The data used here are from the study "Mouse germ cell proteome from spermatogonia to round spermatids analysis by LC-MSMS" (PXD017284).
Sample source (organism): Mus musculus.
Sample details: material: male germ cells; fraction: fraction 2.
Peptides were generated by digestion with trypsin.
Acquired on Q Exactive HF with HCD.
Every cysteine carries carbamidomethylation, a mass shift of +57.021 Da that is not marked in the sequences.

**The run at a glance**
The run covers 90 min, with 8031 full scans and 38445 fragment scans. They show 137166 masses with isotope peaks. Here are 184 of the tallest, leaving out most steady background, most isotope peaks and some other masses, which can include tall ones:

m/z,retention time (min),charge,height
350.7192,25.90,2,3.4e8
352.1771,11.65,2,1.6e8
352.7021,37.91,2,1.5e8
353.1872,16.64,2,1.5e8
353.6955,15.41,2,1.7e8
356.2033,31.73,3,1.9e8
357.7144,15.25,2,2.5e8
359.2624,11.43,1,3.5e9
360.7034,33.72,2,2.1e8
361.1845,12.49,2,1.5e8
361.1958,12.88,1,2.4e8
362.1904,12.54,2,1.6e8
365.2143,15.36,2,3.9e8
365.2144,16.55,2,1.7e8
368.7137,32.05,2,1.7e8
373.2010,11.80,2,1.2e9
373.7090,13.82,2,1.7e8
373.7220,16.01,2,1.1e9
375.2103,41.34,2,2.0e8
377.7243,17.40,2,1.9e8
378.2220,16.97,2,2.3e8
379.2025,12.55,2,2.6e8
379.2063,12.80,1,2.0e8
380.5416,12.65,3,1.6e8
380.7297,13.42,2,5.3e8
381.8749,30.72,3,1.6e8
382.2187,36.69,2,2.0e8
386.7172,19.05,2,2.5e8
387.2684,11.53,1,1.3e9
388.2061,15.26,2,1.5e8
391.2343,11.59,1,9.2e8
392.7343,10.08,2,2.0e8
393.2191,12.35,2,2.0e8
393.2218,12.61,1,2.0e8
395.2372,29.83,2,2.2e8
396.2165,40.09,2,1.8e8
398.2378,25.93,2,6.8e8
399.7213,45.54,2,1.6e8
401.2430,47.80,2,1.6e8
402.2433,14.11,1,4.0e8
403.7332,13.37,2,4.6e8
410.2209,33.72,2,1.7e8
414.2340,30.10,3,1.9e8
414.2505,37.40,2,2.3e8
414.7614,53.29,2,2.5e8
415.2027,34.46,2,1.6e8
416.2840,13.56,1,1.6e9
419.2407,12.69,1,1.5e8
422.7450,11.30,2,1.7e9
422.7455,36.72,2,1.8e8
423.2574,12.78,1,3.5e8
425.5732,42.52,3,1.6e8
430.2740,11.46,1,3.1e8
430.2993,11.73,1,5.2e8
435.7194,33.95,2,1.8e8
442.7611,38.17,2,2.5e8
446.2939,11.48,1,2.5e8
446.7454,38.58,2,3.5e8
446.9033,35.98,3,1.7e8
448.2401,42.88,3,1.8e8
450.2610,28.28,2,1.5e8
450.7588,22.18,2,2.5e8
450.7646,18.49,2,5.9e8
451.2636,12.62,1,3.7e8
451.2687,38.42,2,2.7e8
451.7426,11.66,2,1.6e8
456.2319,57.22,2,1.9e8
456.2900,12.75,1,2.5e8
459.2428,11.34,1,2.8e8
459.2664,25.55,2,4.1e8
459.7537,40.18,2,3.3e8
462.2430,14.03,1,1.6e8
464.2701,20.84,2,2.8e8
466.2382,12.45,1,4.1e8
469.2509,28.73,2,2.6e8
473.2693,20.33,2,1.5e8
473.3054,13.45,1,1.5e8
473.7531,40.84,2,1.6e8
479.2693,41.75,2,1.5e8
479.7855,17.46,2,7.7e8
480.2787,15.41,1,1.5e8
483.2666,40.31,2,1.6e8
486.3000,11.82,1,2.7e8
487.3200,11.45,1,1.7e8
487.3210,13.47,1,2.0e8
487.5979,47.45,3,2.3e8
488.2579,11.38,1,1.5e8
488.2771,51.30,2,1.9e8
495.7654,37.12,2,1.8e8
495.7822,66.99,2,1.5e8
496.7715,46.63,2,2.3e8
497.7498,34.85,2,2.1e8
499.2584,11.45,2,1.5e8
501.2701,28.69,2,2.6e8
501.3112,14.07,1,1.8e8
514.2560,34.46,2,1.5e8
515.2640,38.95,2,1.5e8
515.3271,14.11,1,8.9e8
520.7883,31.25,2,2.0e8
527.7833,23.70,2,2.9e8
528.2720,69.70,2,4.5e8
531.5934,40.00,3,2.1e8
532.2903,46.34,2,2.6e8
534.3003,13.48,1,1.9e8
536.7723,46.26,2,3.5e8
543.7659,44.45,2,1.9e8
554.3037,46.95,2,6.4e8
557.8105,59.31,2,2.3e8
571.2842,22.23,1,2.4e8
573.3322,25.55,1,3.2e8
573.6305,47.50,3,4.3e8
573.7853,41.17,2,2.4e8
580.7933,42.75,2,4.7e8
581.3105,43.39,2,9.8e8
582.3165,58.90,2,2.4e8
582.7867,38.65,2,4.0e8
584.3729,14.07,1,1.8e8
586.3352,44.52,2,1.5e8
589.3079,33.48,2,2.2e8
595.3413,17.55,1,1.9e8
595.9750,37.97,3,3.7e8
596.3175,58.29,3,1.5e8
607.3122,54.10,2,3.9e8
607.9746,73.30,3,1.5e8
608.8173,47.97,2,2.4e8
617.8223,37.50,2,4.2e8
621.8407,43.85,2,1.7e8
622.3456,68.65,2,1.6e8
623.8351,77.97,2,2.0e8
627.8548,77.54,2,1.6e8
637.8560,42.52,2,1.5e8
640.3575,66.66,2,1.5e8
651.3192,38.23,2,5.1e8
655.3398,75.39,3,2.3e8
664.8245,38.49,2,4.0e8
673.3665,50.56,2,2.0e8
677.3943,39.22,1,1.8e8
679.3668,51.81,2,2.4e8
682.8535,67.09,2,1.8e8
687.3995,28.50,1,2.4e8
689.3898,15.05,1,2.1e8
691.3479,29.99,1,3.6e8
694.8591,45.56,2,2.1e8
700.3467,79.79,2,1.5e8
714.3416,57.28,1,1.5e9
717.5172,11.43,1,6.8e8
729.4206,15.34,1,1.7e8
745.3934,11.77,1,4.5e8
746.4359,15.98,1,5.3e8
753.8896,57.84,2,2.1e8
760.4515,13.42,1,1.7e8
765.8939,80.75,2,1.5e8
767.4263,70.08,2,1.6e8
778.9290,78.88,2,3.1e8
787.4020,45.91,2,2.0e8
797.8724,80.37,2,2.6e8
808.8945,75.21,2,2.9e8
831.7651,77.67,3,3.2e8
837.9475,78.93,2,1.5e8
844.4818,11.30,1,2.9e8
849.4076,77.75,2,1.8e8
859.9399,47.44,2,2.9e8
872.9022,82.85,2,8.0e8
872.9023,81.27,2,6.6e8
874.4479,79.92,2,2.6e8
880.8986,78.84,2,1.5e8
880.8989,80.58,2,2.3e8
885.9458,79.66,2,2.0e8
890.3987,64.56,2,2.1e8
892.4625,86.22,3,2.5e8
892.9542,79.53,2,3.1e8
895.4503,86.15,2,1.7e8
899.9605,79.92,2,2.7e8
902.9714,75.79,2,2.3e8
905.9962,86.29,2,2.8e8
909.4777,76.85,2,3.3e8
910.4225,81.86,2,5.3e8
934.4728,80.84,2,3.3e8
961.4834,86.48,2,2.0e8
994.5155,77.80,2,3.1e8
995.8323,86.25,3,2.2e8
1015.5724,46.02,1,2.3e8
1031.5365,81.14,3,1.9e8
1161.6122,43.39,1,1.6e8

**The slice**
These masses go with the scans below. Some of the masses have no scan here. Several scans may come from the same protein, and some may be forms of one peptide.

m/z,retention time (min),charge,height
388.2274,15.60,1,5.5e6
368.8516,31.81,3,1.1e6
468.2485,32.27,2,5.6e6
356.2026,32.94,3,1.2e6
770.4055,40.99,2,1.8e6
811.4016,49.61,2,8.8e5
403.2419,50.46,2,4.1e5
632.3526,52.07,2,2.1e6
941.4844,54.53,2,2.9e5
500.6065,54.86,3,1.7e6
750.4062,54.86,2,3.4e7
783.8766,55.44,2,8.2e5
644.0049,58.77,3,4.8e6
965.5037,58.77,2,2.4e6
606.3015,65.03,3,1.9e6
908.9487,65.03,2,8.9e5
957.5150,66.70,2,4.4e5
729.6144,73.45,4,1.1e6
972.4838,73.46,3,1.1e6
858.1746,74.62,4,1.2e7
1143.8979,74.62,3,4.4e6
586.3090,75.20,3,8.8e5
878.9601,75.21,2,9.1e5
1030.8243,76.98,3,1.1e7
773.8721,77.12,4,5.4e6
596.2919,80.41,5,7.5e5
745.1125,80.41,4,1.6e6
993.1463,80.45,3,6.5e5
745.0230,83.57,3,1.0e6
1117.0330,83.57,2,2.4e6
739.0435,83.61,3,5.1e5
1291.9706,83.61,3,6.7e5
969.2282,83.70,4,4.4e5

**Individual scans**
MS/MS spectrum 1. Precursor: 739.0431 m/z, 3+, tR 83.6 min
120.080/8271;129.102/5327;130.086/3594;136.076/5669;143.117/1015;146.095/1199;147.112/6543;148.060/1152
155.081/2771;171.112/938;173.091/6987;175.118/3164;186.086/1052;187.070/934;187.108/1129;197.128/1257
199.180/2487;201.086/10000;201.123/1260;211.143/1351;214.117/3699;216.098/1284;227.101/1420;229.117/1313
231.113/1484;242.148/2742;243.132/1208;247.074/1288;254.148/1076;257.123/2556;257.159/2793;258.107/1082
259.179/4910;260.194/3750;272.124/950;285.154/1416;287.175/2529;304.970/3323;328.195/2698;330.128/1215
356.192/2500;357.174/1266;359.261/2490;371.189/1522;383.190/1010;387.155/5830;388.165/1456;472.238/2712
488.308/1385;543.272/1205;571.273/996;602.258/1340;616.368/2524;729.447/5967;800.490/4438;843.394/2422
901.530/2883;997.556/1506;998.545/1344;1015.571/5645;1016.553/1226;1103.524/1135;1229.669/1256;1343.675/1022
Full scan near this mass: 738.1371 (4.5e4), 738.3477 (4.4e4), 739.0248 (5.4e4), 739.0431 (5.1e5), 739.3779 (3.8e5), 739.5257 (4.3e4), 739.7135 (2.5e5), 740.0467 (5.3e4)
Annotation: y(1) (147.112), y(2) (260.194), y(3) (359.261), y(4) (488.308), y(5) (616.368), y(6) (729.447), y(7) (800.490), y(8) (901.530), y(9) (1015.571), y(11) (1229.669), b(2) (201.086), b(3) (330.128), b(4) (387.155), b(6) (571.273), y(1)-H2O (129.102), y(1)-NH3 (130.086), y(9)-H2O (997.556), y(9)-NH3 (998.545), y(12)-NH3 (1343.675), a(2) (173.091), a(6) (543.272), int(GI-CO) (143.117), int(GI) (171.112), int(AGG) (186.086), int(EG) (187.070), int(EV-CO) (201.123), int(VN) (214.117), int(NT) (216.098), int(EV) (229.117), int(VM) (231.113), int(LQ) (242.148), int(MD) (247.074), int(AAGG) (257.123), int(QE) (258.107), int(AGGV) (285.154), int(QEV) (357.174), int(LQE) (371.189)
Candidate peptides:
#1 AEEGIAAGGVMDVNTALQEVLK [99%]
Source protein: Small ribosomal subunit protein eS12 (Rps12, P63323)

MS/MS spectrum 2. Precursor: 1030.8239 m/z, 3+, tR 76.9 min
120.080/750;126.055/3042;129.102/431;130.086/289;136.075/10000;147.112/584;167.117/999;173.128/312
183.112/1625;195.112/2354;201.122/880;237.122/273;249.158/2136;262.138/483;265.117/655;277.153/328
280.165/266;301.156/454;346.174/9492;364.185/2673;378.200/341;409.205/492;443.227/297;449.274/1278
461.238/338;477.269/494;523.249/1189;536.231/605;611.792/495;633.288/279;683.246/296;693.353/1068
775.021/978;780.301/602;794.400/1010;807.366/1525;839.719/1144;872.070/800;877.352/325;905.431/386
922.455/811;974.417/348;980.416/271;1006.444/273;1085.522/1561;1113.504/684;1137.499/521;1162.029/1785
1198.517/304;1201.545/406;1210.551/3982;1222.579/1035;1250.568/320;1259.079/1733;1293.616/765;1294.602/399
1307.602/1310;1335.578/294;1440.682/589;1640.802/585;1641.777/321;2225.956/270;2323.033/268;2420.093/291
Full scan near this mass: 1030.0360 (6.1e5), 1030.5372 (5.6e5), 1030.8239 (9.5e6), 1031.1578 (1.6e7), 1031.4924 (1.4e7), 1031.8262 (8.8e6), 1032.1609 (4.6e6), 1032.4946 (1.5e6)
Annotation: y(1) (147.112), y(2) (262.138), y(3) (409.205), y(4) (523.249), y(6) (693.353), y(7) (794.400), y(8) (922.455), y(9) (1085.522), y(10) (1222.579), y(10)²⁺ (611.792), y(11) (1293.616), y(12) (1440.682), y(14) (1640.802), y(19)²⁺ (1113.504), y(20) (2323.033), y(20)²⁺ (1162.029), y(21) (2420.093), y(21)²⁺ (1210.551), y(22)²⁺ (1259.079), y(23)²⁺ (1307.602), b(2) (201.122), b(3) (364.185), b(4) (477.269), y(1)-H2O (129.102), y(1)-NH3 (130.086), y(8)-NH3 (905.431), y(21)-H2O²⁺ (1201.545), y(22)-NH3²⁺ (1250.568), b(2)-H2O (183.112), b(3)-H2O (346.174), a(2) (173.128), a(4) (449.274), int(PP-CO) (167.117), int(PP) (195.112), int(TY-CO) (237.122), int(YI-CO) (249.158), int(TY) (265.117), int(YI) (277.153), int(TYI) (378.200), int(PPPED) (536.231), int(PPPPED) (633.288), int(PPEDED) (683.246), imm F (120.080), imm Y (136.075)
Candidate peptides:
#1 VTYIPPPPPEDEDSIFAHYQTGINFDK [99%]
Source protein: ATP-dependent RNA helicase DDX4 (Ddx4, Q61496)

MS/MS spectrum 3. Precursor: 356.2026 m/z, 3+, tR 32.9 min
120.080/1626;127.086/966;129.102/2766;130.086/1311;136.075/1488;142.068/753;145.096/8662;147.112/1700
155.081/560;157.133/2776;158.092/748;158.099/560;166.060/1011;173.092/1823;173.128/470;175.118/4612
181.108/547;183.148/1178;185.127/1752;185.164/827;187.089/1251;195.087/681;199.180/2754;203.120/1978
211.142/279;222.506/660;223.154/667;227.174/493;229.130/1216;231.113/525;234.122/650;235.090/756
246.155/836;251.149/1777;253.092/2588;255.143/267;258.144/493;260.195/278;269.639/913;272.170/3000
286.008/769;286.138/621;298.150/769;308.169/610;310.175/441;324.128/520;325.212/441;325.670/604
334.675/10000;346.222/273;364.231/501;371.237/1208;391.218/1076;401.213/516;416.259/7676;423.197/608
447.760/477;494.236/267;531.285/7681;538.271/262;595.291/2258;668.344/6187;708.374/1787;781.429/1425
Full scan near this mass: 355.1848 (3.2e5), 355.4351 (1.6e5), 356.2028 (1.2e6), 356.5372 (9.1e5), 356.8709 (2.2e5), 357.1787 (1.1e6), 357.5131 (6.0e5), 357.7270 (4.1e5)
Annotation: y(1) (175.118), y(2) (246.155), y(4) (416.259), y(5) (531.285), y(6) (668.344), y(6)²⁺ (334.675), y(7) (781.429), y(7)²⁺ (391.218), y(8)²⁺ (447.760), b(2) (173.092), y(1)-NH3 (158.092), y(2)-NH3 (229.130), y(6)-H2O²⁺ (325.670), b(2)-H2O (155.081), a(2) (145.096), int(AL-CO) (157.133), int(AL) (185.127), int(LI-CO) (199.180), int(IH-CO) (223.154), int(LI) (227.174), int(IH) (251.149), int(HD) (253.092), int(DGL) (286.138), int(LIH) (364.231), int(IHDG) (423.197)
Candidate peptides:
#1 TALIHDGLAR [99%]
Source protein: Small ribosomal subunit protein eS12 (Rps12, P63323)

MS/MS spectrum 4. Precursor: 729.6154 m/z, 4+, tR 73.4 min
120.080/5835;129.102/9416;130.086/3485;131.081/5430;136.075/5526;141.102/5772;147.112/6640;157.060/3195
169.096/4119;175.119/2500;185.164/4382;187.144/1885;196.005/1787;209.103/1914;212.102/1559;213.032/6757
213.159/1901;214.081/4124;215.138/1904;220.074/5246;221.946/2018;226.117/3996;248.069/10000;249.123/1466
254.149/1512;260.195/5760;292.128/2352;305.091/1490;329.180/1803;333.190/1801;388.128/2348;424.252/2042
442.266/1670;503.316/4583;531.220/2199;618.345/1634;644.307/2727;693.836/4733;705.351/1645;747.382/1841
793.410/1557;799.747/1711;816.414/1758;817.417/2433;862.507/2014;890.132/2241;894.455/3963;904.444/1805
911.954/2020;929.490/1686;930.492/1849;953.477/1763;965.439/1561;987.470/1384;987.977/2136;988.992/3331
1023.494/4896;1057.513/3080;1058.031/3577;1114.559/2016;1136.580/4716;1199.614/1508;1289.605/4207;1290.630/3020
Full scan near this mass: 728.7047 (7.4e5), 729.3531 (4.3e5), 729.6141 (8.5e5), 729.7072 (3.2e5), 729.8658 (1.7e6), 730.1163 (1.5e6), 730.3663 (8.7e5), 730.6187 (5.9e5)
Annotation: y(1) (147.112), y(2) (260.195), y(5) (503.316), y(6) (618.345), y(7) (747.382), y(8) (894.455), y(9) (1023.494), y(10) (1136.580), y(17)²⁺ (953.477), y(18)²⁺ (988.992), y(19)²⁺ (1057.513), y(19)³⁺ (705.351), y(22)³⁺ (799.747), y(25)³⁺ (890.132), b(2) (248.069), b(3) (305.091), y(1)-H2O (129.102), y(1)-NH3 (130.086), y(4)-NH3²⁺ (215.138), b(4)-H2O (388.128), a(2) (220.074), int(GTIG) (329.180), imm F (120.080)
Candidate peptides:
#1 SCGTIGLIHAVANNQDKLEFEDGSVLK [99%]
Source protein: Ubiquitin carboxyl-terminal hydrolase isozyme L1 (Uchl1, Q9R0P9)

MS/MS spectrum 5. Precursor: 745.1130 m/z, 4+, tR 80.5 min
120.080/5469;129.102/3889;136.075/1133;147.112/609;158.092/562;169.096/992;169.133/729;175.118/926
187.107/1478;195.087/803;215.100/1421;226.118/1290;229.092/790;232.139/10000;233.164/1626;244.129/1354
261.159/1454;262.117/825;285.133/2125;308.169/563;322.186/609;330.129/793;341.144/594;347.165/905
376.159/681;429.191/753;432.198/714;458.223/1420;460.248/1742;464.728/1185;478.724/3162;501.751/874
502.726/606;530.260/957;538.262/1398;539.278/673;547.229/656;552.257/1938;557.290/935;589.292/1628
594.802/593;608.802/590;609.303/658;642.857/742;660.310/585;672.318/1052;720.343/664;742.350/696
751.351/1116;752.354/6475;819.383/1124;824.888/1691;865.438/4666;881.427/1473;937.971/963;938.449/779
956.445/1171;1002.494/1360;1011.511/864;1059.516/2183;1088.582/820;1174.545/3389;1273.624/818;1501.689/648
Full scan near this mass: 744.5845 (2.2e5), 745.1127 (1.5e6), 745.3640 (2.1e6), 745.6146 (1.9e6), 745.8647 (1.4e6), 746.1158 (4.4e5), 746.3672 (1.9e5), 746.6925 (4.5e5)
Annotation: y(1) (175.118), y(2) (232.139), y(3) (347.165), y(4) (460.248), y(5) (589.292), y(6) (752.354), y(7) (865.438), y(8) (1002.494), y(8)²⁺ (501.751), y(9) (1059.516), y(9)²⁺ (530.260), y(10) (1174.545), y(11) (1273.624), y(13) (1501.689), y(13)²⁺ (751.351), y(14)²⁺ (824.888), y(15)²⁺ (881.427), y(16)²⁺ (937.971), y(17)²⁺ (1011.511), y(24)⁴⁺ (720.343), b(2) (215.100), b(3) (330.129), b(4) (458.223), b(5) (557.290), b(6) (672.318), b(7) (819.383), b(8) (956.445), b(8)²⁺ (478.724), b(9)²⁺ (552.257), b(10)²⁺ (608.802), y(1)-NH3 (158.092), y(13)-H2O²⁺ (742.350), b(5)-H2O (539.278), a(2) (187.107), int(GH) (195.087), int(NN) (229.092), int(FI-CO) (233.164), int(DK) (244.129), int(FI) (261.159), int(FN) (262.117), int(FH) (285.133), int(GHL) (308.169), int(FNN) (376.159), int(FHF) (432.198), int(N(deam)FHF) (547.229), imm F (120.080), imm Y (136.075), b(10)²⁺ iso1 (609.303)
Candidate peptides:
#1 VDDKVN(deam)FHFILFNNVDGHLYELDGR [99%]
Source protein: Ubiquitin carboxyl-terminal hydrolase isozyme L1 (Uchl1, Q9R0P9)

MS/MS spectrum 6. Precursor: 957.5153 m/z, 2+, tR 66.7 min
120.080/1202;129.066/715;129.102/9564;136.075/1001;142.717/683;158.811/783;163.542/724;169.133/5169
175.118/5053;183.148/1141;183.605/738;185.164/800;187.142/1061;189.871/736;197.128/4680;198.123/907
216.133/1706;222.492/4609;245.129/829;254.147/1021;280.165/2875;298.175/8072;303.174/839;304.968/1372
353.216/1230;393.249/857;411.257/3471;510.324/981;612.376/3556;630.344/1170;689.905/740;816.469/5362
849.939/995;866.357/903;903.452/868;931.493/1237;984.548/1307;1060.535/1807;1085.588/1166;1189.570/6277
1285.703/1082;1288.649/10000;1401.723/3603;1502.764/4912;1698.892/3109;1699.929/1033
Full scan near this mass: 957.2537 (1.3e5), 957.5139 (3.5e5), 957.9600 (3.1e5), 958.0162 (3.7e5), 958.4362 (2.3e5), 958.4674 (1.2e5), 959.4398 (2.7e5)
Annotation: none made
Candidate peptides: unknown

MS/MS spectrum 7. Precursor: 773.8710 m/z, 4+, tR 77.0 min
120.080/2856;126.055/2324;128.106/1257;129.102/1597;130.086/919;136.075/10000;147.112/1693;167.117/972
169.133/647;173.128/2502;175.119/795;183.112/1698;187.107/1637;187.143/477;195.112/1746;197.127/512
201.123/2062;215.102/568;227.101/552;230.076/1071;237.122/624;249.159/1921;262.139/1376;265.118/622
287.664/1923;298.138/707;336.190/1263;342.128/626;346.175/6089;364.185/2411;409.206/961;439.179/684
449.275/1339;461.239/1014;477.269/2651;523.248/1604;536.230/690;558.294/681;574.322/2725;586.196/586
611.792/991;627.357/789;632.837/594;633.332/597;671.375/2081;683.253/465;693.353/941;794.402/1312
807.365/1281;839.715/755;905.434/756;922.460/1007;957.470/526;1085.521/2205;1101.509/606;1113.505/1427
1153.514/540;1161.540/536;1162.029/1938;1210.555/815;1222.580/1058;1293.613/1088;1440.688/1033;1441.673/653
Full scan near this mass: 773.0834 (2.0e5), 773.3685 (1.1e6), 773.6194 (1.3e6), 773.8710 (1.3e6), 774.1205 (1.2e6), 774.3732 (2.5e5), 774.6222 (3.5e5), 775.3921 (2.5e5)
Annotation: y(1) (147.112), y(2) (262.139), y(3) (409.206), y(4) (523.248), y(6) (693.353), y(7) (794.402), y(8) (922.460), y(9) (1085.521), y(10) (1222.580), y(10)²⁺ (611.792), y(11) (1293.613), y(12) (1440.688), y(19)²⁺ (1113.505), y(20)²⁺ (1162.029), y(21)²⁺ (1210.555), y(21)³⁺ (807.365), y(22)³⁺ (839.715), b(2) (201.123), b(3) (364.185), b(4) (477.269), b(5) (574.322), b(6) (671.375), y(1)-H2O (129.102), y(1)-NH3 (130.086), y(8)-NH3 (905.434), y(20)-NH3²⁺ (1153.514), b(2)-H2O (183.112), b(3)-H2O (346.175), a(2) (173.128), a(3) (336.190), a(4) (449.275), int(PP-CO) (167.117), int(PP) (195.112), int(PE) (227.101), int(TY-CO) (237.122), int(TY) (265.118), int(PED) (342.128), int(PPED) (439.179), int(PPPED) (536.230), int(PEDED) (586.196), int(PPEDED) (683.253), imm F (120.080), imm Y (136.075)
Candidate peptides:
#1 VTYIPPPPPEDEDSIFAHYQTGINFDK at M+2 [99%]
Source protein: ATP-dependent RNA helicase DDX4 (Ddx4, Q61496)

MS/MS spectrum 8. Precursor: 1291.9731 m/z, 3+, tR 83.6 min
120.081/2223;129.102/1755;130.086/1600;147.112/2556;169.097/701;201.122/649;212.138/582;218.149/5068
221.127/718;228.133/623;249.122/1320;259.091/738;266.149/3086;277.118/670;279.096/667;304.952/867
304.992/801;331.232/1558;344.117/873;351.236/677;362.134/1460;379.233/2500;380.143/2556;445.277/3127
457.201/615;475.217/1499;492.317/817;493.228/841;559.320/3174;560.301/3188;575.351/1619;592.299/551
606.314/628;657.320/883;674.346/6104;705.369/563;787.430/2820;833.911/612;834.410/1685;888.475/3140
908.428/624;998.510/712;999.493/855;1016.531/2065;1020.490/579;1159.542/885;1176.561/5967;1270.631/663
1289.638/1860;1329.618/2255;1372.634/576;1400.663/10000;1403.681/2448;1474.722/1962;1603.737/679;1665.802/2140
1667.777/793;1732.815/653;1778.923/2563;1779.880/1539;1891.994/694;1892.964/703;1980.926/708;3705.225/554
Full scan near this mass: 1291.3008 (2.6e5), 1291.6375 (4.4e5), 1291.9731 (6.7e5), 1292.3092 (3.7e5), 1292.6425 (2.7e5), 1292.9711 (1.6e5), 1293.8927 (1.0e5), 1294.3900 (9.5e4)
Annotation: y(1) (147.112), y(2) (218.149), y(3) (331.232), y(4) (445.277), y(5) (560.301), y(6) (674.346), y(7) (787.430), y(8) (888.475), y(9) (1016.531), y(10) (1176.561), y(11) (1289.638), y(12) (1403.681), y(13) (1474.722), y(15) (1732.815), y(17) (1980.926), b(2) (279.096), b(3) (380.143), b(4) (493.228), b(5) (606.314), b(6) (705.369), b(7) (834.410), b(12) (1329.618), b(13) (1400.663), b(16) (1665.802), b(18) (1891.994), y(1)-H2O (129.102), y(1)-NH3 (130.086), y(2)-NH3 (201.122), y(6)-NH3 (657.320), y(9)-H2O (998.510), y(9)-NH3 (999.493), y(10)-NH3 (1159.542), b(3)-H2O (362.134), b(4)-H2O (475.217), int(AP) (169.097), int(TF-CO) (221.127), int(NL) (228.133), int(TF) (249.122), int(EE) (259.091), int(APP) (266.149), int(FE) (277.118), int(NN(deam)N) (344.117), int(PPAI) (379.233), int(LNN(deam)N) (457.201), int(PPAIL) (492.317), imm F (120.081)
Candidate peptides:
#1 YDTILVEVSGHDAPPAILTFEEANLCQTLNN(deam)NIAK at M+2 [65%]
#2 YDTILVEVSGHDAPPAILTFEEANLCQTLN(deam)NNIAK at M+2 [20%]
#3 YDTILVEVSGHDAPPAILTFEEANLCQTLNNN(deam)IAK at M+2 [5%]
Source protein: ATP-dependent RNA helicase DDX4 (Ddx4, Q61496)

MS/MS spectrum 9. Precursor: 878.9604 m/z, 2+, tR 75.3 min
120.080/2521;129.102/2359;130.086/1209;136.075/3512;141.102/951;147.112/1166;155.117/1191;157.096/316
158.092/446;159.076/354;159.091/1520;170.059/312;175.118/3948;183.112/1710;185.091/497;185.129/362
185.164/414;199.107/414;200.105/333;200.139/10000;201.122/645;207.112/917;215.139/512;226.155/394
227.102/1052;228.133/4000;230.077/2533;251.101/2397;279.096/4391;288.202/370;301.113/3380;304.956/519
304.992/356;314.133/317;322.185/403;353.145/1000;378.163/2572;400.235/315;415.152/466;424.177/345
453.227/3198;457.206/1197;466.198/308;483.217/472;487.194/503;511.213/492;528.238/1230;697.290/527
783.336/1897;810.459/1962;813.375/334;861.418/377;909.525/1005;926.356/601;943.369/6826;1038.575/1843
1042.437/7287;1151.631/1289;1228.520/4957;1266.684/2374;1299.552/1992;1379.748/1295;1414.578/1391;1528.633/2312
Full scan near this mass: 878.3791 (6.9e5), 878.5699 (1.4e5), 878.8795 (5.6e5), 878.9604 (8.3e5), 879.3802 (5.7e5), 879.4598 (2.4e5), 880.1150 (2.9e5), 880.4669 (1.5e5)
Annotation: y(1) (175.118), y(2) (288.202), y(7) (810.459), y(8) (909.525), y(9) (1038.575), y(10) (1151.631), y(11) (1266.684), y(12) (1379.748), b(2) (279.096), b(3) (378.163), y(1)-NH3 (158.092), a(2) (251.101), imm Y (136.075)
Candidate peptides:
#1 DYVIDLEVGSQHLIR [99%]
Source protein: DNA replication complex GINS protein SLD5 (Gins4, Q99LZ3)
Likely co-fragmented peptide: NINDAWVCTNDMFR, charge 2, m/z 878.38; its peaks: b(2) (228.133), y(2) (322.185), y(3) (453.227), b(4) (457.206), b(5) (528.238), y(7) (943.369), y(8) (1042.437), y(9) (1228.520), y(10) (1299.552), y(11) (1414.578), y(12) (1528.633)

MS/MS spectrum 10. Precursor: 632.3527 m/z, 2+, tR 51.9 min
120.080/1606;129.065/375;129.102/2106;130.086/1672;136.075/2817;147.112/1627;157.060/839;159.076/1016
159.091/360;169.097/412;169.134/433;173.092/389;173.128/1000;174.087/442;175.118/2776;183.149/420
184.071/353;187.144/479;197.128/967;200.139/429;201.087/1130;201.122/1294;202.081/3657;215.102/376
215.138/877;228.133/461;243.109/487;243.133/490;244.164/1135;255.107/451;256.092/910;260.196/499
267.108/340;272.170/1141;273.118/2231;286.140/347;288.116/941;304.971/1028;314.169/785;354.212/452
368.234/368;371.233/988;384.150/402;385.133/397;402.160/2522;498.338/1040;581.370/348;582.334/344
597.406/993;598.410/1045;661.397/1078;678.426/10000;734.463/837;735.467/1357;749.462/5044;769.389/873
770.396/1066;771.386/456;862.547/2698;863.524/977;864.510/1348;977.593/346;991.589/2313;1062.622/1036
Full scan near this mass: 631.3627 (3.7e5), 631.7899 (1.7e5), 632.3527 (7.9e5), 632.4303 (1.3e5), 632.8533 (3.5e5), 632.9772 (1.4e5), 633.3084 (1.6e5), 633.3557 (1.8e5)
Annotation: y(1) (175.118), y(5) (581.370), y(6) (678.426), y(7) (749.462), y(8) (862.547), y(9) (991.589), y(10) (1062.622), b(2) (202.081), b(3) (273.118), b(4) (402.160), y(3)-NH3 (354.212), y(6)-NH3 (661.397), b(2)-H2O (184.071), b(3)-H2O (255.107), b(3)-NH3 (256.092), b(4)-H2O (384.150), b(4)-NH3 (385.133), a(2) (174.087), int(SA) (159.076), int(AP) (169.097), int(PV-CO) (169.134), int(AE-CO) (173.092), int(PV) (197.128), int(AE) (201.087), int(EI-CO) (215.138), int(EI) (243.133), int(SAE) (288.116), int(AEI) (314.169)
Candidate peptides:
#1 NSAEIAPPLPVR [99%]
Source protein: Dedicator of cytokinesis protein 5 (Dock5, B2RY04)

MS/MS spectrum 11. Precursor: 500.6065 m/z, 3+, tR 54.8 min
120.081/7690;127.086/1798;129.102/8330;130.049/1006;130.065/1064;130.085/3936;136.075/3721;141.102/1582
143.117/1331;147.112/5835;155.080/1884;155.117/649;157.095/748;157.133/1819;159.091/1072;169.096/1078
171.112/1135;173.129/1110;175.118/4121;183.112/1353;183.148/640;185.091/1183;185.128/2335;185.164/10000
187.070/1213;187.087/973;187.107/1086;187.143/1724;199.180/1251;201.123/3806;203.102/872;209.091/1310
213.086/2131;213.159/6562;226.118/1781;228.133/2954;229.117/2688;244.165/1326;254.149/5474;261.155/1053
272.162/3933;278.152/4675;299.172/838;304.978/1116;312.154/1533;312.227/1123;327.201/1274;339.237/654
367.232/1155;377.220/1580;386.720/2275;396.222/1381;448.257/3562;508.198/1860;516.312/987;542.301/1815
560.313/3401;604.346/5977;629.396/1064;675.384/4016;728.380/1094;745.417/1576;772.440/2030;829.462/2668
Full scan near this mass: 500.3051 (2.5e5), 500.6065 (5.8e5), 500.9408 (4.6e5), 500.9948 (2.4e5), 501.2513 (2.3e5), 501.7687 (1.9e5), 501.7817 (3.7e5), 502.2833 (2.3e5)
Annotation: y(1) (147.112), y(2) (278.152), y(3) (377.220), y(4) (448.257), y(6) (604.346), y(7) (675.384), y(8) (772.440), y(8)²⁺ (386.720), y(9) (829.462), b(2) (213.159), b(3) (312.227), b(7) (728.380), y(1)-H2O (129.102), y(1)-NH3 (130.085), a(2) (185.164), int(GPA) (226.118), int(AGV) (228.133), int(AGVA) (299.172), int(GVAV) (327.201), int(PAGVA) (396.222)
Candidate peptides:
#1 VLVETEGPAGVAVMK [99%]
Source protein: Enoyl-CoA delta isomerase 1, mitochondrial (Eci1, P42125)

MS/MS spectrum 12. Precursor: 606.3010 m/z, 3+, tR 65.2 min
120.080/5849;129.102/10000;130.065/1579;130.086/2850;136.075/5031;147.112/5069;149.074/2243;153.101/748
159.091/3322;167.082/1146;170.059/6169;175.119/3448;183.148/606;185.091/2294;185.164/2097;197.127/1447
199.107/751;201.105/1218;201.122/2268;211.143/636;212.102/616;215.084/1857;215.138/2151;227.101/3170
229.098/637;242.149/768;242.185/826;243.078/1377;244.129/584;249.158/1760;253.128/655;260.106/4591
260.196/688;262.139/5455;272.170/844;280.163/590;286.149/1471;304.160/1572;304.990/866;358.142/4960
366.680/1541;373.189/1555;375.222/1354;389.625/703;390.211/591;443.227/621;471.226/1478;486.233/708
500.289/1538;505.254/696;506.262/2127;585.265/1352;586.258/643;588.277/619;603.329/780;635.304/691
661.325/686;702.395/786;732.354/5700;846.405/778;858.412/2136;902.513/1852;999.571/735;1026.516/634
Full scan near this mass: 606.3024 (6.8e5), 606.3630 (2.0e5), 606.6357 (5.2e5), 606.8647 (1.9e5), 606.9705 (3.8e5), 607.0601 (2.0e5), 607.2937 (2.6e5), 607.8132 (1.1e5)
Annotation: y(1) (147.112), y(2) (262.139), y(3) (375.222), y(4) (506.262), y(5) (635.304), y(6) (732.354), y(6)²⁺ (366.680), y(7) (846.405), b(2) (260.106), b(3) (373.189), b(7) (858.412), y(1)-H2O (129.102), y(1)-NH3 (130.086), y(2)-H2O (244.129), b(2)-NH3 (243.078), int(PME) (358.142), int(PMEI) (471.226), int(KPME) (486.233), int(PMEIN) (585.265)
Candidate peptides:
#1 MQLKPMEINPEMLN(deam)K [99%]
Source protein: Ubiquitin carboxyl-terminal hydrolase isozyme L1 (Uchl1, Q9R0P9)

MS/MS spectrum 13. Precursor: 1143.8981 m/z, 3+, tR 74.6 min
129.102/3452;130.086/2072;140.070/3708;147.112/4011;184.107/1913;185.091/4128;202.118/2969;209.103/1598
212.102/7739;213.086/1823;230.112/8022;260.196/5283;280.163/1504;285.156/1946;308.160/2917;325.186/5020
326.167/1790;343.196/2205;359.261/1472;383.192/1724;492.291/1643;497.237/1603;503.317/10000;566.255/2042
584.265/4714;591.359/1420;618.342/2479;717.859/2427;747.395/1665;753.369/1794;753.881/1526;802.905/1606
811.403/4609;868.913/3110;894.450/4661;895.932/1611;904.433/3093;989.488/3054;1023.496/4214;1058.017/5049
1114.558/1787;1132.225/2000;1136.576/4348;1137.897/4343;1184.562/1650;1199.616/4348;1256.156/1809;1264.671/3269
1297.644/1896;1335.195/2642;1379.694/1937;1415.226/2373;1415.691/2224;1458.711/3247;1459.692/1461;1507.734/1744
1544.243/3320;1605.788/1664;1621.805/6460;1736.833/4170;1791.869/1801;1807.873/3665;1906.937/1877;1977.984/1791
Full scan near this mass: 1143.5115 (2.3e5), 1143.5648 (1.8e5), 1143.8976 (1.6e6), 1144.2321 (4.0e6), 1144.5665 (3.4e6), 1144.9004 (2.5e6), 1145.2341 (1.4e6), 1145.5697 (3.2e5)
Compared with scan 4, this peptide measures about 514.24 Da heavier. Shared peaks include that scan's y(1), y(2), y(5), y(6), y(7), y(8), y(9) and y(10).
Annotation: y(1) (147.112), y(2) (260.196), y(3) (359.261), y(5) (503.317), y(6) (618.342), y(7) (747.395), y(8) (894.450), y(9) (1023.496), y(10) (1136.576), y(11) (1264.671), y(12) (1379.694), y(13) (1507.734), y(14) (1621.805), y(14)²⁺ (811.403), y(15) (1736.833), y(15)²⁺ (868.913), y(16) (1807.873), y(16)²⁺ (904.433), y(17) (1906.937), y(18) (1977.984), y(18)²⁺ (989.488), y(19)²⁺ (1058.017), y(20)²⁺ (1114.558), y(22)²⁺ (1199.616), y(23)²⁺ (1256.156), y(25)²⁺ (1335.195), y(26)²⁺ (1415.226), y(27)²⁺ (1458.711), y(29)²⁺ (1544.243), b(2) (230.112), b(3) (343.196), y(1)-H2O (129.102), y(1)-NH3 (130.086), b(2)-H2O (212.102), b(2)-NH3 (213.086), b(3)-H2O (325.186), b(3)-NH3 (326.167), b(4)-NH3 (383.192), b(5)-NH3 (497.237), b(6)-NH3 (584.265), b(12)-H2O (1184.562), b(13)-H2O (1297.644), b(14)-H2O²⁺ (717.859), b(15)-H2O²⁺ (753.369), b(15)-NH3²⁺ (753.881), b(16)-NH3 (1605.788), b(16)-H2O²⁺ (802.905), b(18)-NH3 (1791.869), b(18)-H2O²⁺ (895.932), a(2) (202.118), prec-H2O³⁺ (1137.897), int(HA) (209.103), int(IGN) (285.156)
Candidate peptides:
#1 QTIGNSCGTIGLIHAVAN(deam)NQDKLEFEDGSVLK [95%]
Source protein: Ubiquitin carboxyl-terminal hydrolase isozyme L1 (Uchl1, Q9R0P9)

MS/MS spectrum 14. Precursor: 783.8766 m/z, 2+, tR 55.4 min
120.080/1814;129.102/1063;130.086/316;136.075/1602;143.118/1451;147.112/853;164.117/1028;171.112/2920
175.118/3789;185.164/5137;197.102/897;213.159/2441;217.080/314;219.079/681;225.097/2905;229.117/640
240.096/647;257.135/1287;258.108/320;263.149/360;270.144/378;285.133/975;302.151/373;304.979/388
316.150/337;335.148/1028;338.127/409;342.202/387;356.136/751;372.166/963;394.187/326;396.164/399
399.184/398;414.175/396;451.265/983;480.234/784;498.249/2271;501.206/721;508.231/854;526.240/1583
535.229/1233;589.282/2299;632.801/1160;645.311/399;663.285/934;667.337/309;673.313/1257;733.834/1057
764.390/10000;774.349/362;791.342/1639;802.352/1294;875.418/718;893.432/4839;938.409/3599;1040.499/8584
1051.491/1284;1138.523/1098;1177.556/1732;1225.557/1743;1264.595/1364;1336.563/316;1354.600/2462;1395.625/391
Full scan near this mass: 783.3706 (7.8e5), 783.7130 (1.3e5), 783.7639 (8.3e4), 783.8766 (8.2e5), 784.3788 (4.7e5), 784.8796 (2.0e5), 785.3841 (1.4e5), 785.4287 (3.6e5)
Annotation: y(1) (175.118), y(2) (335.148), y(4) (535.229), y(5) (663.285), y(6) (791.342), y(7) (938.409), y(8) (1051.491), y(9) (1138.523), y(10) (1225.557), y(11) (1354.600), b(2) (213.159), b(3) (342.202), b(5)-H2O (498.249), a(2) (185.164), int(VES) (316.150), imm F (120.080)
Candidate peptides:
#1 IVESSLFQQAECR [99%]
Source protein: Dedicator of cytokinesis protein 5 (Dock5, B2RY04)
Likely co-fragmented peptide: VAMSHFEPSEYIR, charge 2, m/z 783.37; its peaks: b(2) (171.112), b(3) (302.151), y(3) (451.265), b(5) (526.240), y(5) (667.337), b(6) (673.313), y(6) (764.390), b(7) (802.352), y(7) (893.432), y(8) (1040.499), y(9) (1177.556), y(10) (1264.595), y(11) (1395.625)

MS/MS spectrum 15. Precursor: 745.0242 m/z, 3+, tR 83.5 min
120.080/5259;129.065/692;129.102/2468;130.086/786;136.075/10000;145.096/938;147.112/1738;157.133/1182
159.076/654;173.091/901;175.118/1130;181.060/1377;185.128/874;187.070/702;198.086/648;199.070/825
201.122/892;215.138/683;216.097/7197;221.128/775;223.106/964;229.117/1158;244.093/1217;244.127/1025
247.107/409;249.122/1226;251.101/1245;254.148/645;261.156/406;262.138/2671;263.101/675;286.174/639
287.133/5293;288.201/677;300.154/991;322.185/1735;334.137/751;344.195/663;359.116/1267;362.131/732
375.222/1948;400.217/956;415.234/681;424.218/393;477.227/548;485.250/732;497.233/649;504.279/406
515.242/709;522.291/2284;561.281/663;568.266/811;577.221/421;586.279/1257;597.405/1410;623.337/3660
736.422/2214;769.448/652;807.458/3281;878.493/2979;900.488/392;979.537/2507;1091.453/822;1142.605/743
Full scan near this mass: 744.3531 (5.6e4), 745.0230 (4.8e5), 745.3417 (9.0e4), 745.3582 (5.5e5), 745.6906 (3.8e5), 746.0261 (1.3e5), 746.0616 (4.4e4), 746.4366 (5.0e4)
Annotation: y(1) (147.112), y(2) (262.138), y(3) (375.222), y(4) (522.291), y(5) (623.337), y(6) (736.422), y(7) (807.458), y(8) (878.493), y(9) (979.537), y(10) (1142.605), b(2) (216.097), b(3) (287.133), b(4) (400.217), b(5) (515.242), b(6) (586.279), b(11) (1091.453), y(1)-H2O (129.102), y(1)-NH3 (130.086), y(2)-H2O (244.127), y(4)-H2O (504.279), b(2)-H2O (198.086), b(2)-NH3 (199.070), b(5)-H2O (497.233), b(6)-H2O (568.266), int(GA) (129.065), int(TA-CO) (145.096), int(AL-CO) (157.133), int(DA-CO) (159.076), int(TA) (173.091), int(AL) (185.128), int(DA) (187.070), int(LD-CO) (201.122), int(IT) (215.138), int(TF-CO) (221.128), int(LD) (229.117), int(DGA) (244.093), int(TF) (249.122), int(FL) (261.156), int(FD) (263.101), int(AIT) (286.174), int(ALD) (300.154), int(DAF) (334.137), int(DGAD) (359.116), imm F (120.080), imm Y (136.075)
Candidate peptides:
#1 SQALDAFDGADYTAAITFLDK [99%]
Source protein: DnaJ homolog subfamily C member 3 (Dnajc3, Q91YW3)

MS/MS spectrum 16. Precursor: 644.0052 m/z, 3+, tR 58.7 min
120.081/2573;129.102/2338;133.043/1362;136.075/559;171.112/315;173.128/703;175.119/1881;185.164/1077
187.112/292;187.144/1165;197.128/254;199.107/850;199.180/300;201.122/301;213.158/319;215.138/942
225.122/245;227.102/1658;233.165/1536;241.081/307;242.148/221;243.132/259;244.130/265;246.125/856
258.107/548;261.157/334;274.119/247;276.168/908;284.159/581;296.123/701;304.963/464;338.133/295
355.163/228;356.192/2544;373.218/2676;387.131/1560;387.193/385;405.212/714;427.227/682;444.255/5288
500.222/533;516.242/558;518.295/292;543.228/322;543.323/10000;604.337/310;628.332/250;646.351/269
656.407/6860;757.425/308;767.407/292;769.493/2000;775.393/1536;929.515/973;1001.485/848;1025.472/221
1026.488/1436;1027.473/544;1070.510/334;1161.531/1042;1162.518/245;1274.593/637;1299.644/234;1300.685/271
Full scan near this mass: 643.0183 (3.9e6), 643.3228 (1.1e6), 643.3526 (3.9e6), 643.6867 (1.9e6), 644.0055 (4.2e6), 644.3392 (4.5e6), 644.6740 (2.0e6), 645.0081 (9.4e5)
Annotation: y(1) (175.119), y(3) (373.218), y(3)²⁺ (187.112), y(4) (444.255), y(5) (543.323), y(6) (656.407), y(7) (769.493), y(8) (929.515), b(2) (276.168), b(3) (405.212), b(4) (518.295), b(5) (646.351), b(6) (775.393), b(8) (1001.485), b(9) (1161.531), b(10) (1274.593), y(3)-NH3 (356.192), y(4)-NH3 (427.227), int(VA) (171.112), int(IV-CO) (185.164), int(PT) (199.107), int(IV) (213.158), int(EL-CO) (215.138), int(EL-H2O) (225.122), int(EP) (227.102), int(LQ) (242.148), int(EL) (243.132), int(CI-CO) (246.125), int(QE) (258.107), int(CI) (274.119), int(PEC) (387.131), imm F (120.081), imm C(cam) (133.043)
Candidate peptides:
#1 FKELQEPECIIVAPTR [98%]
Source protein: ATP-dependent RNA helicase DDX4 (Ddx4, Q61496)

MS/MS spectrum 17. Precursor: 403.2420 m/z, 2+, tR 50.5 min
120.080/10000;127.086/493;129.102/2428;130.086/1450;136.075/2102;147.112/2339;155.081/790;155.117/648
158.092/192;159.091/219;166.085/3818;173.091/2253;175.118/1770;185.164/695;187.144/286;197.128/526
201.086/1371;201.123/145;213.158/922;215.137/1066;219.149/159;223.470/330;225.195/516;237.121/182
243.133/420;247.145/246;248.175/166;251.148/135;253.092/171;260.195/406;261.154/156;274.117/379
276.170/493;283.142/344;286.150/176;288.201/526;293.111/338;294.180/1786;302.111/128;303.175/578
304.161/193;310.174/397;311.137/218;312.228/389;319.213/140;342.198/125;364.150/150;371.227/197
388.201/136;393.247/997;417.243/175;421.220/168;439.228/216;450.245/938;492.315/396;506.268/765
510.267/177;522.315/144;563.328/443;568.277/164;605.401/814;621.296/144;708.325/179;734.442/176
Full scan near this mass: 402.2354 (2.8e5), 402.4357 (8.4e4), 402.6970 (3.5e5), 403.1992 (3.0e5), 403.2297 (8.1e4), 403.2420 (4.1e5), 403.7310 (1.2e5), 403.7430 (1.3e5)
Annotation: y(1) (147.112), y(2) (294.180), y(3) (393.247), y(4) (492.315), y(5) (605.401), y(6) (734.442), b(2) (201.086), y(1)-H2O (129.102), y(1)-NH3 (130.086), y(2)-H2O (276.170), a(2) (173.091), int(LV-CO) (185.164), int(LV) (213.158), int(EL-CO) (215.137), int(VF-CO) (219.149), int(EL) (243.133), int(VF) (247.145), int(LVV) (312.228), int(ELV) (342.198), imm F (120.080)
Candidate peptides:
#1 AELVVFK [99%]
Source protein: Non-homologous end joining factor IFFO1 (Iffo1, Q8BXL9) (or a close relative)

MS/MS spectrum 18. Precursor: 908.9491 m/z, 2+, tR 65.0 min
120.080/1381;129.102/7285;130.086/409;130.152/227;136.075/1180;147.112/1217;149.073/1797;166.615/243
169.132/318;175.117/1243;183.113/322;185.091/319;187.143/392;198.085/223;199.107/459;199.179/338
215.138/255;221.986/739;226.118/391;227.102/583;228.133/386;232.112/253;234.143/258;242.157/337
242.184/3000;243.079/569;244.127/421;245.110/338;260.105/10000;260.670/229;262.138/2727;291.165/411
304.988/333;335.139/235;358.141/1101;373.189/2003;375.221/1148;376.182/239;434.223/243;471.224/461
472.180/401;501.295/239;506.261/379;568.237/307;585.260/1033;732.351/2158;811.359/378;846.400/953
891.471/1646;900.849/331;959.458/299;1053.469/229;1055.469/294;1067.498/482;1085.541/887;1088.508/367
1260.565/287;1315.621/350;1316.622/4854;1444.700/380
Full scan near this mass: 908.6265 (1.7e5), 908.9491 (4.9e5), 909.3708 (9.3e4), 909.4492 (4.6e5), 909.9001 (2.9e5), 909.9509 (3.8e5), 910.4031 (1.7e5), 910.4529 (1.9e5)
The same neutral mass as scan 12, at another charge and at about the same time. Recurring here: scan 12's b(2), b(3), y(1), y(2), y(3), y(4), y(6) and y(7).
Annotation: y(1) (147.112), y(2) (262.138), y(3) (375.221), y(4) (506.261), y(6) (732.351), y(7) (846.400), y(9) (1088.508), y(11) (1316.622), y(12) (1444.700), b(2) (260.105), b(3) (373.189), b(9) (1085.541), y(1)-H2O (129.102), y(1)-NH3 (130.086), y(2)-H2O (244.127), y(2)-NH3 (245.110), b(2)-NH3 (243.079), a(2) (232.112), int(PE-CO) (199.107), int(PE) (227.102), int(IN) (228.133), int(LK) (242.184), int(PME) (358.141), int(PMEI) (471.224), int(NPEM) (472.180)
Candidate peptides:
#1 MQLKPMEINPEMLN(deam)K [99%]
Source protein: Ubiquitin carboxyl-terminal hydrolase isozyme L1 (Uchl1, Q9R0P9)

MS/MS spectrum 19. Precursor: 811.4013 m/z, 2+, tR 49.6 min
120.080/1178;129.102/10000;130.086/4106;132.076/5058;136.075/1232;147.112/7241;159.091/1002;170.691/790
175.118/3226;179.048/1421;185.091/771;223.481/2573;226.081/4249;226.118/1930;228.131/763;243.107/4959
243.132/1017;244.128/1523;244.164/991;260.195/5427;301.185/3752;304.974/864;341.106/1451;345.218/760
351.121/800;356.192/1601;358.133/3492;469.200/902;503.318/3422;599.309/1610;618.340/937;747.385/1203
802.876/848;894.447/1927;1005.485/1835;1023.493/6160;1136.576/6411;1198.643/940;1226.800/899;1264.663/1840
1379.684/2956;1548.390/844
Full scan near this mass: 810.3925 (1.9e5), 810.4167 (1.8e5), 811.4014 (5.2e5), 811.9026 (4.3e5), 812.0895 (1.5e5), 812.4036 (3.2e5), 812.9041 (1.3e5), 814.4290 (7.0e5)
Against scan 4, the neutral mass is about 1293.64 Da lighter. Shared peaks include scan 4's y(1), y(2), y(5), y(6), y(7), y(8), y(9) and y(10).
Annotation: y(1) (147.112), y(2) (260.195), y(5) (503.318), y(6) (618.340), y(7) (747.385), y(8) (894.447), y(9) (1023.493), y(10) (1136.576), y(11) (1264.663), y(12) (1379.684), b(2) (243.107), b(3) (358.133), b(5) (599.309), y(1)-H2O (129.102), y(1)-NH3 (130.086), y(9)-H2O (1005.485), b(2)-NH3 (226.081), b(3)-NH3 (341.106), b(4)-NH3 (469.200), prec-NH3²⁺ (802.876), int(LE) (243.132), int(DK) (244.128), imm F (120.080)
Candidate peptides:
#1 NQDKLEFEDGSVLK [99%]
Source protein: Ubiquitin carboxyl-terminal hydrolase isozyme L1 (Uchl1, Q9R0P9)

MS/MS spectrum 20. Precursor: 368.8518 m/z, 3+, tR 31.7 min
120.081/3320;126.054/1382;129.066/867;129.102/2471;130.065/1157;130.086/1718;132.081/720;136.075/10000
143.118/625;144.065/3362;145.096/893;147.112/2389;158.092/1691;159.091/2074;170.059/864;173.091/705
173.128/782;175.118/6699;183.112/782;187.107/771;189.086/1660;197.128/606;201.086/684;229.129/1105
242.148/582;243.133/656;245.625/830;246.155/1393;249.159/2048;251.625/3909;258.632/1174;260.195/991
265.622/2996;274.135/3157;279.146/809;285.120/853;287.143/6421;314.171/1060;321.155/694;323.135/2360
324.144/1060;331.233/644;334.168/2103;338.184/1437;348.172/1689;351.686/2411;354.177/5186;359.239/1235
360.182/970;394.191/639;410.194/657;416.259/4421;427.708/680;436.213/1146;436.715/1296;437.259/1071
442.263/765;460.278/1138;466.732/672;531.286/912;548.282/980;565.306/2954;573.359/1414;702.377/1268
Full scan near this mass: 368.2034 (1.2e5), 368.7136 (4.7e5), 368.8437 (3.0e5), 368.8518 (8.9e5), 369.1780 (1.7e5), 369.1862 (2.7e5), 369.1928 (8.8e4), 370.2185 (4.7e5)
Compared with scan 3, this peptide measures about 37.95 Da heavier. Recurring here: scan 3's b(2), y(1), y(2) and y(4). Shifted by that mass, divided by the ion's charge: scan 3's y(7)²⁺ to 410.194, y(8)²⁺ to 466.732.
Annotation: y(1) (175.118), y(2) (246.155), y(3) (359.239), y(4) (416.259), y(5)²⁺ (285.120), y(7)²⁺ (410.194), y(8)²⁺ (466.732), b(2) (173.091), y(1)-NH3 (158.092), y(2)-NH3 (229.129), a(2) (145.096)
Candidate peptides:
#1 TALIHDGLAR and a calcium ion in place of two protons (+37.947 Da), position not fixed by the fragments [90%]
Source protein: Small ribosomal subunit protein eS12 (Rps12, P63323)

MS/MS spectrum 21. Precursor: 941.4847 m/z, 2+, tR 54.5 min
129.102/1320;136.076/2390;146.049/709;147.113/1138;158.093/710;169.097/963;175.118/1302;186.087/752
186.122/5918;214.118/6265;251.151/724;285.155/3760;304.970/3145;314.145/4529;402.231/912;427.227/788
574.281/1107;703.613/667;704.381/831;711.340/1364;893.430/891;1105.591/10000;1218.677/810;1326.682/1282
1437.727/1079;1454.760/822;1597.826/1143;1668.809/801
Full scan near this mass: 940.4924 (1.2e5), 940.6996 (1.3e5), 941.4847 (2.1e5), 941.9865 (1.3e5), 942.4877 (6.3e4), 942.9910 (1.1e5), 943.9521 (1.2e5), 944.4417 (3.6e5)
Annotation: y(1) (147.113), y(4) (402.231), y(6) (574.281), y(7) (711.340), y(11) (1105.591), y(12) (1218.677), y(15) (1597.826), b(2) (214.118), b(3) (285.155), y(1)-H2O (129.102), a(2) (186.122), imm Y (136.076)
Candidate peptides:
#1 NVAYDTLPVVVHGN(deam)GPTK [85%]
Source protein: Multifunctional procollagen lysine hydroxylase and glycosyltransferase LH3 (Plod3, Q9R0E1)

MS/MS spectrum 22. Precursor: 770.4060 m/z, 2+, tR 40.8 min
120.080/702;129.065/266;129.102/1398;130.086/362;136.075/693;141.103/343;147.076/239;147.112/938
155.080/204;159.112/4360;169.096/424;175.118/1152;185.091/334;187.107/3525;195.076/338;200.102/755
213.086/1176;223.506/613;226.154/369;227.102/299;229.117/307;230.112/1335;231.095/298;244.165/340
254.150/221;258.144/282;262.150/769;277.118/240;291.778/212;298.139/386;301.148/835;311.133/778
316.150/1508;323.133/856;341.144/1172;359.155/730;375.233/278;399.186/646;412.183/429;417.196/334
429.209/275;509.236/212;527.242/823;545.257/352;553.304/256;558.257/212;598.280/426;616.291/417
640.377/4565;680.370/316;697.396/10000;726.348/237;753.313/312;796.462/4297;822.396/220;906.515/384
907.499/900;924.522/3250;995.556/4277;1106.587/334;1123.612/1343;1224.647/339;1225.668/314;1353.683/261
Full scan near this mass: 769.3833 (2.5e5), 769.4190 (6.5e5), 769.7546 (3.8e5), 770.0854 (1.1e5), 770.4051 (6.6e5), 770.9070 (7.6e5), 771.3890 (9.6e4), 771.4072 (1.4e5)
Annotation: y(1) (175.118), y(2) (262.150), y(3) (375.233), y(6) (640.377), y(7) (697.396), y(8) (796.462), y(9) (924.522), y(10) (995.556), y(11) (1123.612), b(2) (187.107), b(3) (316.150), b(4) (417.196), b(5) (545.257), b(6) (616.291), y(7)-NH3 (680.370), y(9)-H2O (906.515), y(9)-NH3 (907.499), y(11)-NH3 (1106.587), y(11)-H2O²⁺ (553.304), b(2)-H2O (169.096), b(3)-H2O (298.139), b(4)-H2O (399.186), b(5)-H2O (527.242), b(6)-H2O (598.280), a(2) (159.112), int(GP) (155.080), int(QA) (200.102), int(ET-H2O) (213.086), int(VE) (229.117), int(TQ) (230.112), int(ET) (231.095), int(VGP) (254.150), int(TQA) (301.148), int(ETQ-H2O) (341.144), int(ETQ) (359.155), int(TQAQ) (429.209)
Candidate peptides:
#1 SVETQAQVGPPALSR [99%]
Source protein: Conserved oligomeric Golgi complex subunit 1 (Cog1, Q9Z160)

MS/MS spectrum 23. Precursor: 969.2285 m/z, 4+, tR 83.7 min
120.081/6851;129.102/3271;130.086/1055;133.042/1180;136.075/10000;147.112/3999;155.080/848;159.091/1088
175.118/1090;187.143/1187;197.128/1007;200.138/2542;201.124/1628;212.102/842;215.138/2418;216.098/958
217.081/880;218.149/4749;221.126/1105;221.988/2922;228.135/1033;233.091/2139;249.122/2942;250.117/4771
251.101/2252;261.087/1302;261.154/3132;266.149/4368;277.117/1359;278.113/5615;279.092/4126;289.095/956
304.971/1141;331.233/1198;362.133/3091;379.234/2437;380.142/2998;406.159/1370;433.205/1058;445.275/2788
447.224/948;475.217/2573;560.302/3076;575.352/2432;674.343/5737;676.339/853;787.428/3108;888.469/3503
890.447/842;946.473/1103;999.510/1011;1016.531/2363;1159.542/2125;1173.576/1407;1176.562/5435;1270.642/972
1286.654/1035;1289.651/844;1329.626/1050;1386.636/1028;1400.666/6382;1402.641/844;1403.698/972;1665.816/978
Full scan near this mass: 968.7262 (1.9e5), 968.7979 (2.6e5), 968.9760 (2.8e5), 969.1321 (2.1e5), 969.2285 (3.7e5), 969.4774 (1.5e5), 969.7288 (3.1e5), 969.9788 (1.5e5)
Annotation: y(1) (147.112), y(2) (218.149), y(3) (331.233), y(4) (445.275), y(5) (560.302), y(6) (674.343), y(7) (787.428), y(8) (888.469), y(9) (1016.531), y(10) (1176.562), y(11) (1289.651), y(12) (1403.698), b(2) (279.092), b(3) (380.142), b(12) (1329.626), b(13) (1400.666), b(16) (1665.816), y(1)-H2O (129.102), y(1)-NH3 (130.086), y(2)-H2O (200.138), y(2)-NH3 (201.124), y(9)-NH3 (999.510), y(10)-NH3 (1159.542), b(2)-H2O (261.087), b(3)-H2O (362.133), b(4)-H2O (475.217), a(2) (251.101), int(TI-CO) (187.143), int(TI-H2O) (197.128), int(TI) (215.138), int(DT) (217.081), int(TF-CO) (221.126), int(NL) (228.135), int(TF) (249.122), int(APP) (266.149), int(FE) (277.117), int(CQ) (289.095), int(PPAI) (379.234), int(FEE) (406.159), imm F (120.081), imm C(cam) (133.042), imm Y (136.075)
Candidate peptides:
#1 YDTILVEVSGHDAPPAILTFEEANLCQTLNN(deam)NIAK at M+2 [80%]
#2 YDTILVEVSGHDAPPAILTFEEANLCQTLNNN(deam)IAK at M+2 [5%]
Source protein: ATP-dependent RNA helicase DDX4 (Ddx4, Q61496)

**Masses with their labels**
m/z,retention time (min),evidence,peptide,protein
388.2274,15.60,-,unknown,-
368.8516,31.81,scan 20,TALIHDGLAR with a calcium ion in place of two protons (+37.947 Da) (unlocalised),Rps12
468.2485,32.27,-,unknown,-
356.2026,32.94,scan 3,TALIHDGLAR,Rps12
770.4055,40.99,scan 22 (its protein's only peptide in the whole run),SVETQAQVGPPALSR,Cog1 (rests on one peptide)
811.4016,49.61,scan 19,NQDKLEFEDGSVLK,Uchl1
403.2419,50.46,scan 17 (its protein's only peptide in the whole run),AELVVFK,Iffo1 (or a close relative) (rests on one peptide)
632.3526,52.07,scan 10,NSAEIAPPLPVR,Dock5
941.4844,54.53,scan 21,NVAYDTLPVVVHGN(deam)GPTK,Plod3
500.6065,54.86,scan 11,VLVETEGPAGVAVMK,Eci1
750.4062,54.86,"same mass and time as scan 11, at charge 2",VLVETEGPAGVAVMK,Eci1
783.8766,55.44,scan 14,IVESSLFQQAECR,Dock5
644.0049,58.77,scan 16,FKELQEPECIIVAPTR,Ddx4
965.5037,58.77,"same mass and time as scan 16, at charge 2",FKELQEPECIIVAPTR,Ddx4
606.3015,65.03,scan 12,MQLKPMEINPEMLN(deam)K,Uchl1
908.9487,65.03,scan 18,MQLKPMEINPEMLN(deam)K,Uchl1
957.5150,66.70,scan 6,unknown,-
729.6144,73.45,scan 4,SCGTIGLIHAVANNQDKLEFEDGSVLK,Uchl1
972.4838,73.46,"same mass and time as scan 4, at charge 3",SCGTIGLIHAVANNQDKLEFEDGSVLK,Uchl1
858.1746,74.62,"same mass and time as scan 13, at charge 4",QTIGNSCGTIGLIHAVAN(deam)NQDKLEFEDGSVLK,Uchl1
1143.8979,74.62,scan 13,QTIGNSCGTIGLIHAVAN(deam)NQDKLEFEDGSVLK,Uchl1
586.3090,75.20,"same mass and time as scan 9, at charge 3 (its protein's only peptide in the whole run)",DYVIDLEVGSQHLIR,Gins4 (rests on one peptide)
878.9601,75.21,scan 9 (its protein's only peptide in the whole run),DYVIDLEVGSQHLIR,Gins4 (rests on one peptide)
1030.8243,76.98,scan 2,VTYIPPPPPEDEDSIFAHYQTGINFDK,Ddx4
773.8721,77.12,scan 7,VTYIPPPPPEDEDSIFAHYQTGINFDK at M+2,Ddx4
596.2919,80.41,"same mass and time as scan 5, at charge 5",VDDKVN(deam)FHFILFNNVDGHLYELDGR,Uchl1
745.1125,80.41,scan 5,VDDKVN(deam)FHFILFNNVDGHLYELDGR,Uchl1
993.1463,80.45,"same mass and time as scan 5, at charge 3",VDDKVN(deam)FHFILFNNVDGHLYELDGR,Uchl1
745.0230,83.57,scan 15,SQALDAFDGADYTAAITFLDK,Dnajc3
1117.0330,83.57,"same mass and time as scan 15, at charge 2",SQALDAFDGADYTAAITFLDK,Dnajc3
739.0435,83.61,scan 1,AEEGIAAGGVMDVNTALQEVLK,Rps12
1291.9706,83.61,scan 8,YDTILVEVSGHDAPPAILTFEEANLCQTLNN(deam)NIAK at M+2 (uncertain),Ddx4
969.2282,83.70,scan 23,YDTILVEVSGHDAPPAILTFEEANLCQTLNN(deam)NIAK at M+2 (uncertain),Ddx4

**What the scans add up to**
- Scans 1, 3 and 20: 2 peptides of Small ribosomal subunit protein eS12 (Rps12, P63323). These scans cover residues 2-33 of its 132 residues.
- Scans 2, 7, 8, 16 and 23: 3 peptides of ATP-dependent RNA helicase DDX4 (Ddx4, Q61496). These scans cover residues 217-278 and 333-348 of its 702 residues.
- Scans 4, 5, 12, 13, 18 and 19: 5 peptides of Ubiquitin carboxyl-terminal hydrolase isozyme L1 (Uchl1, Q9R0P9). These scans cover residues 1-15, 84-115 and 154-178 of its 223 residues.
- Scans 10 and 14: 2 peptides of Dedicator of cytokinesis protein 5 (Dock5, B2RY04). These scans cover residues 863-875 and 1831-1842 of its 1868 residues.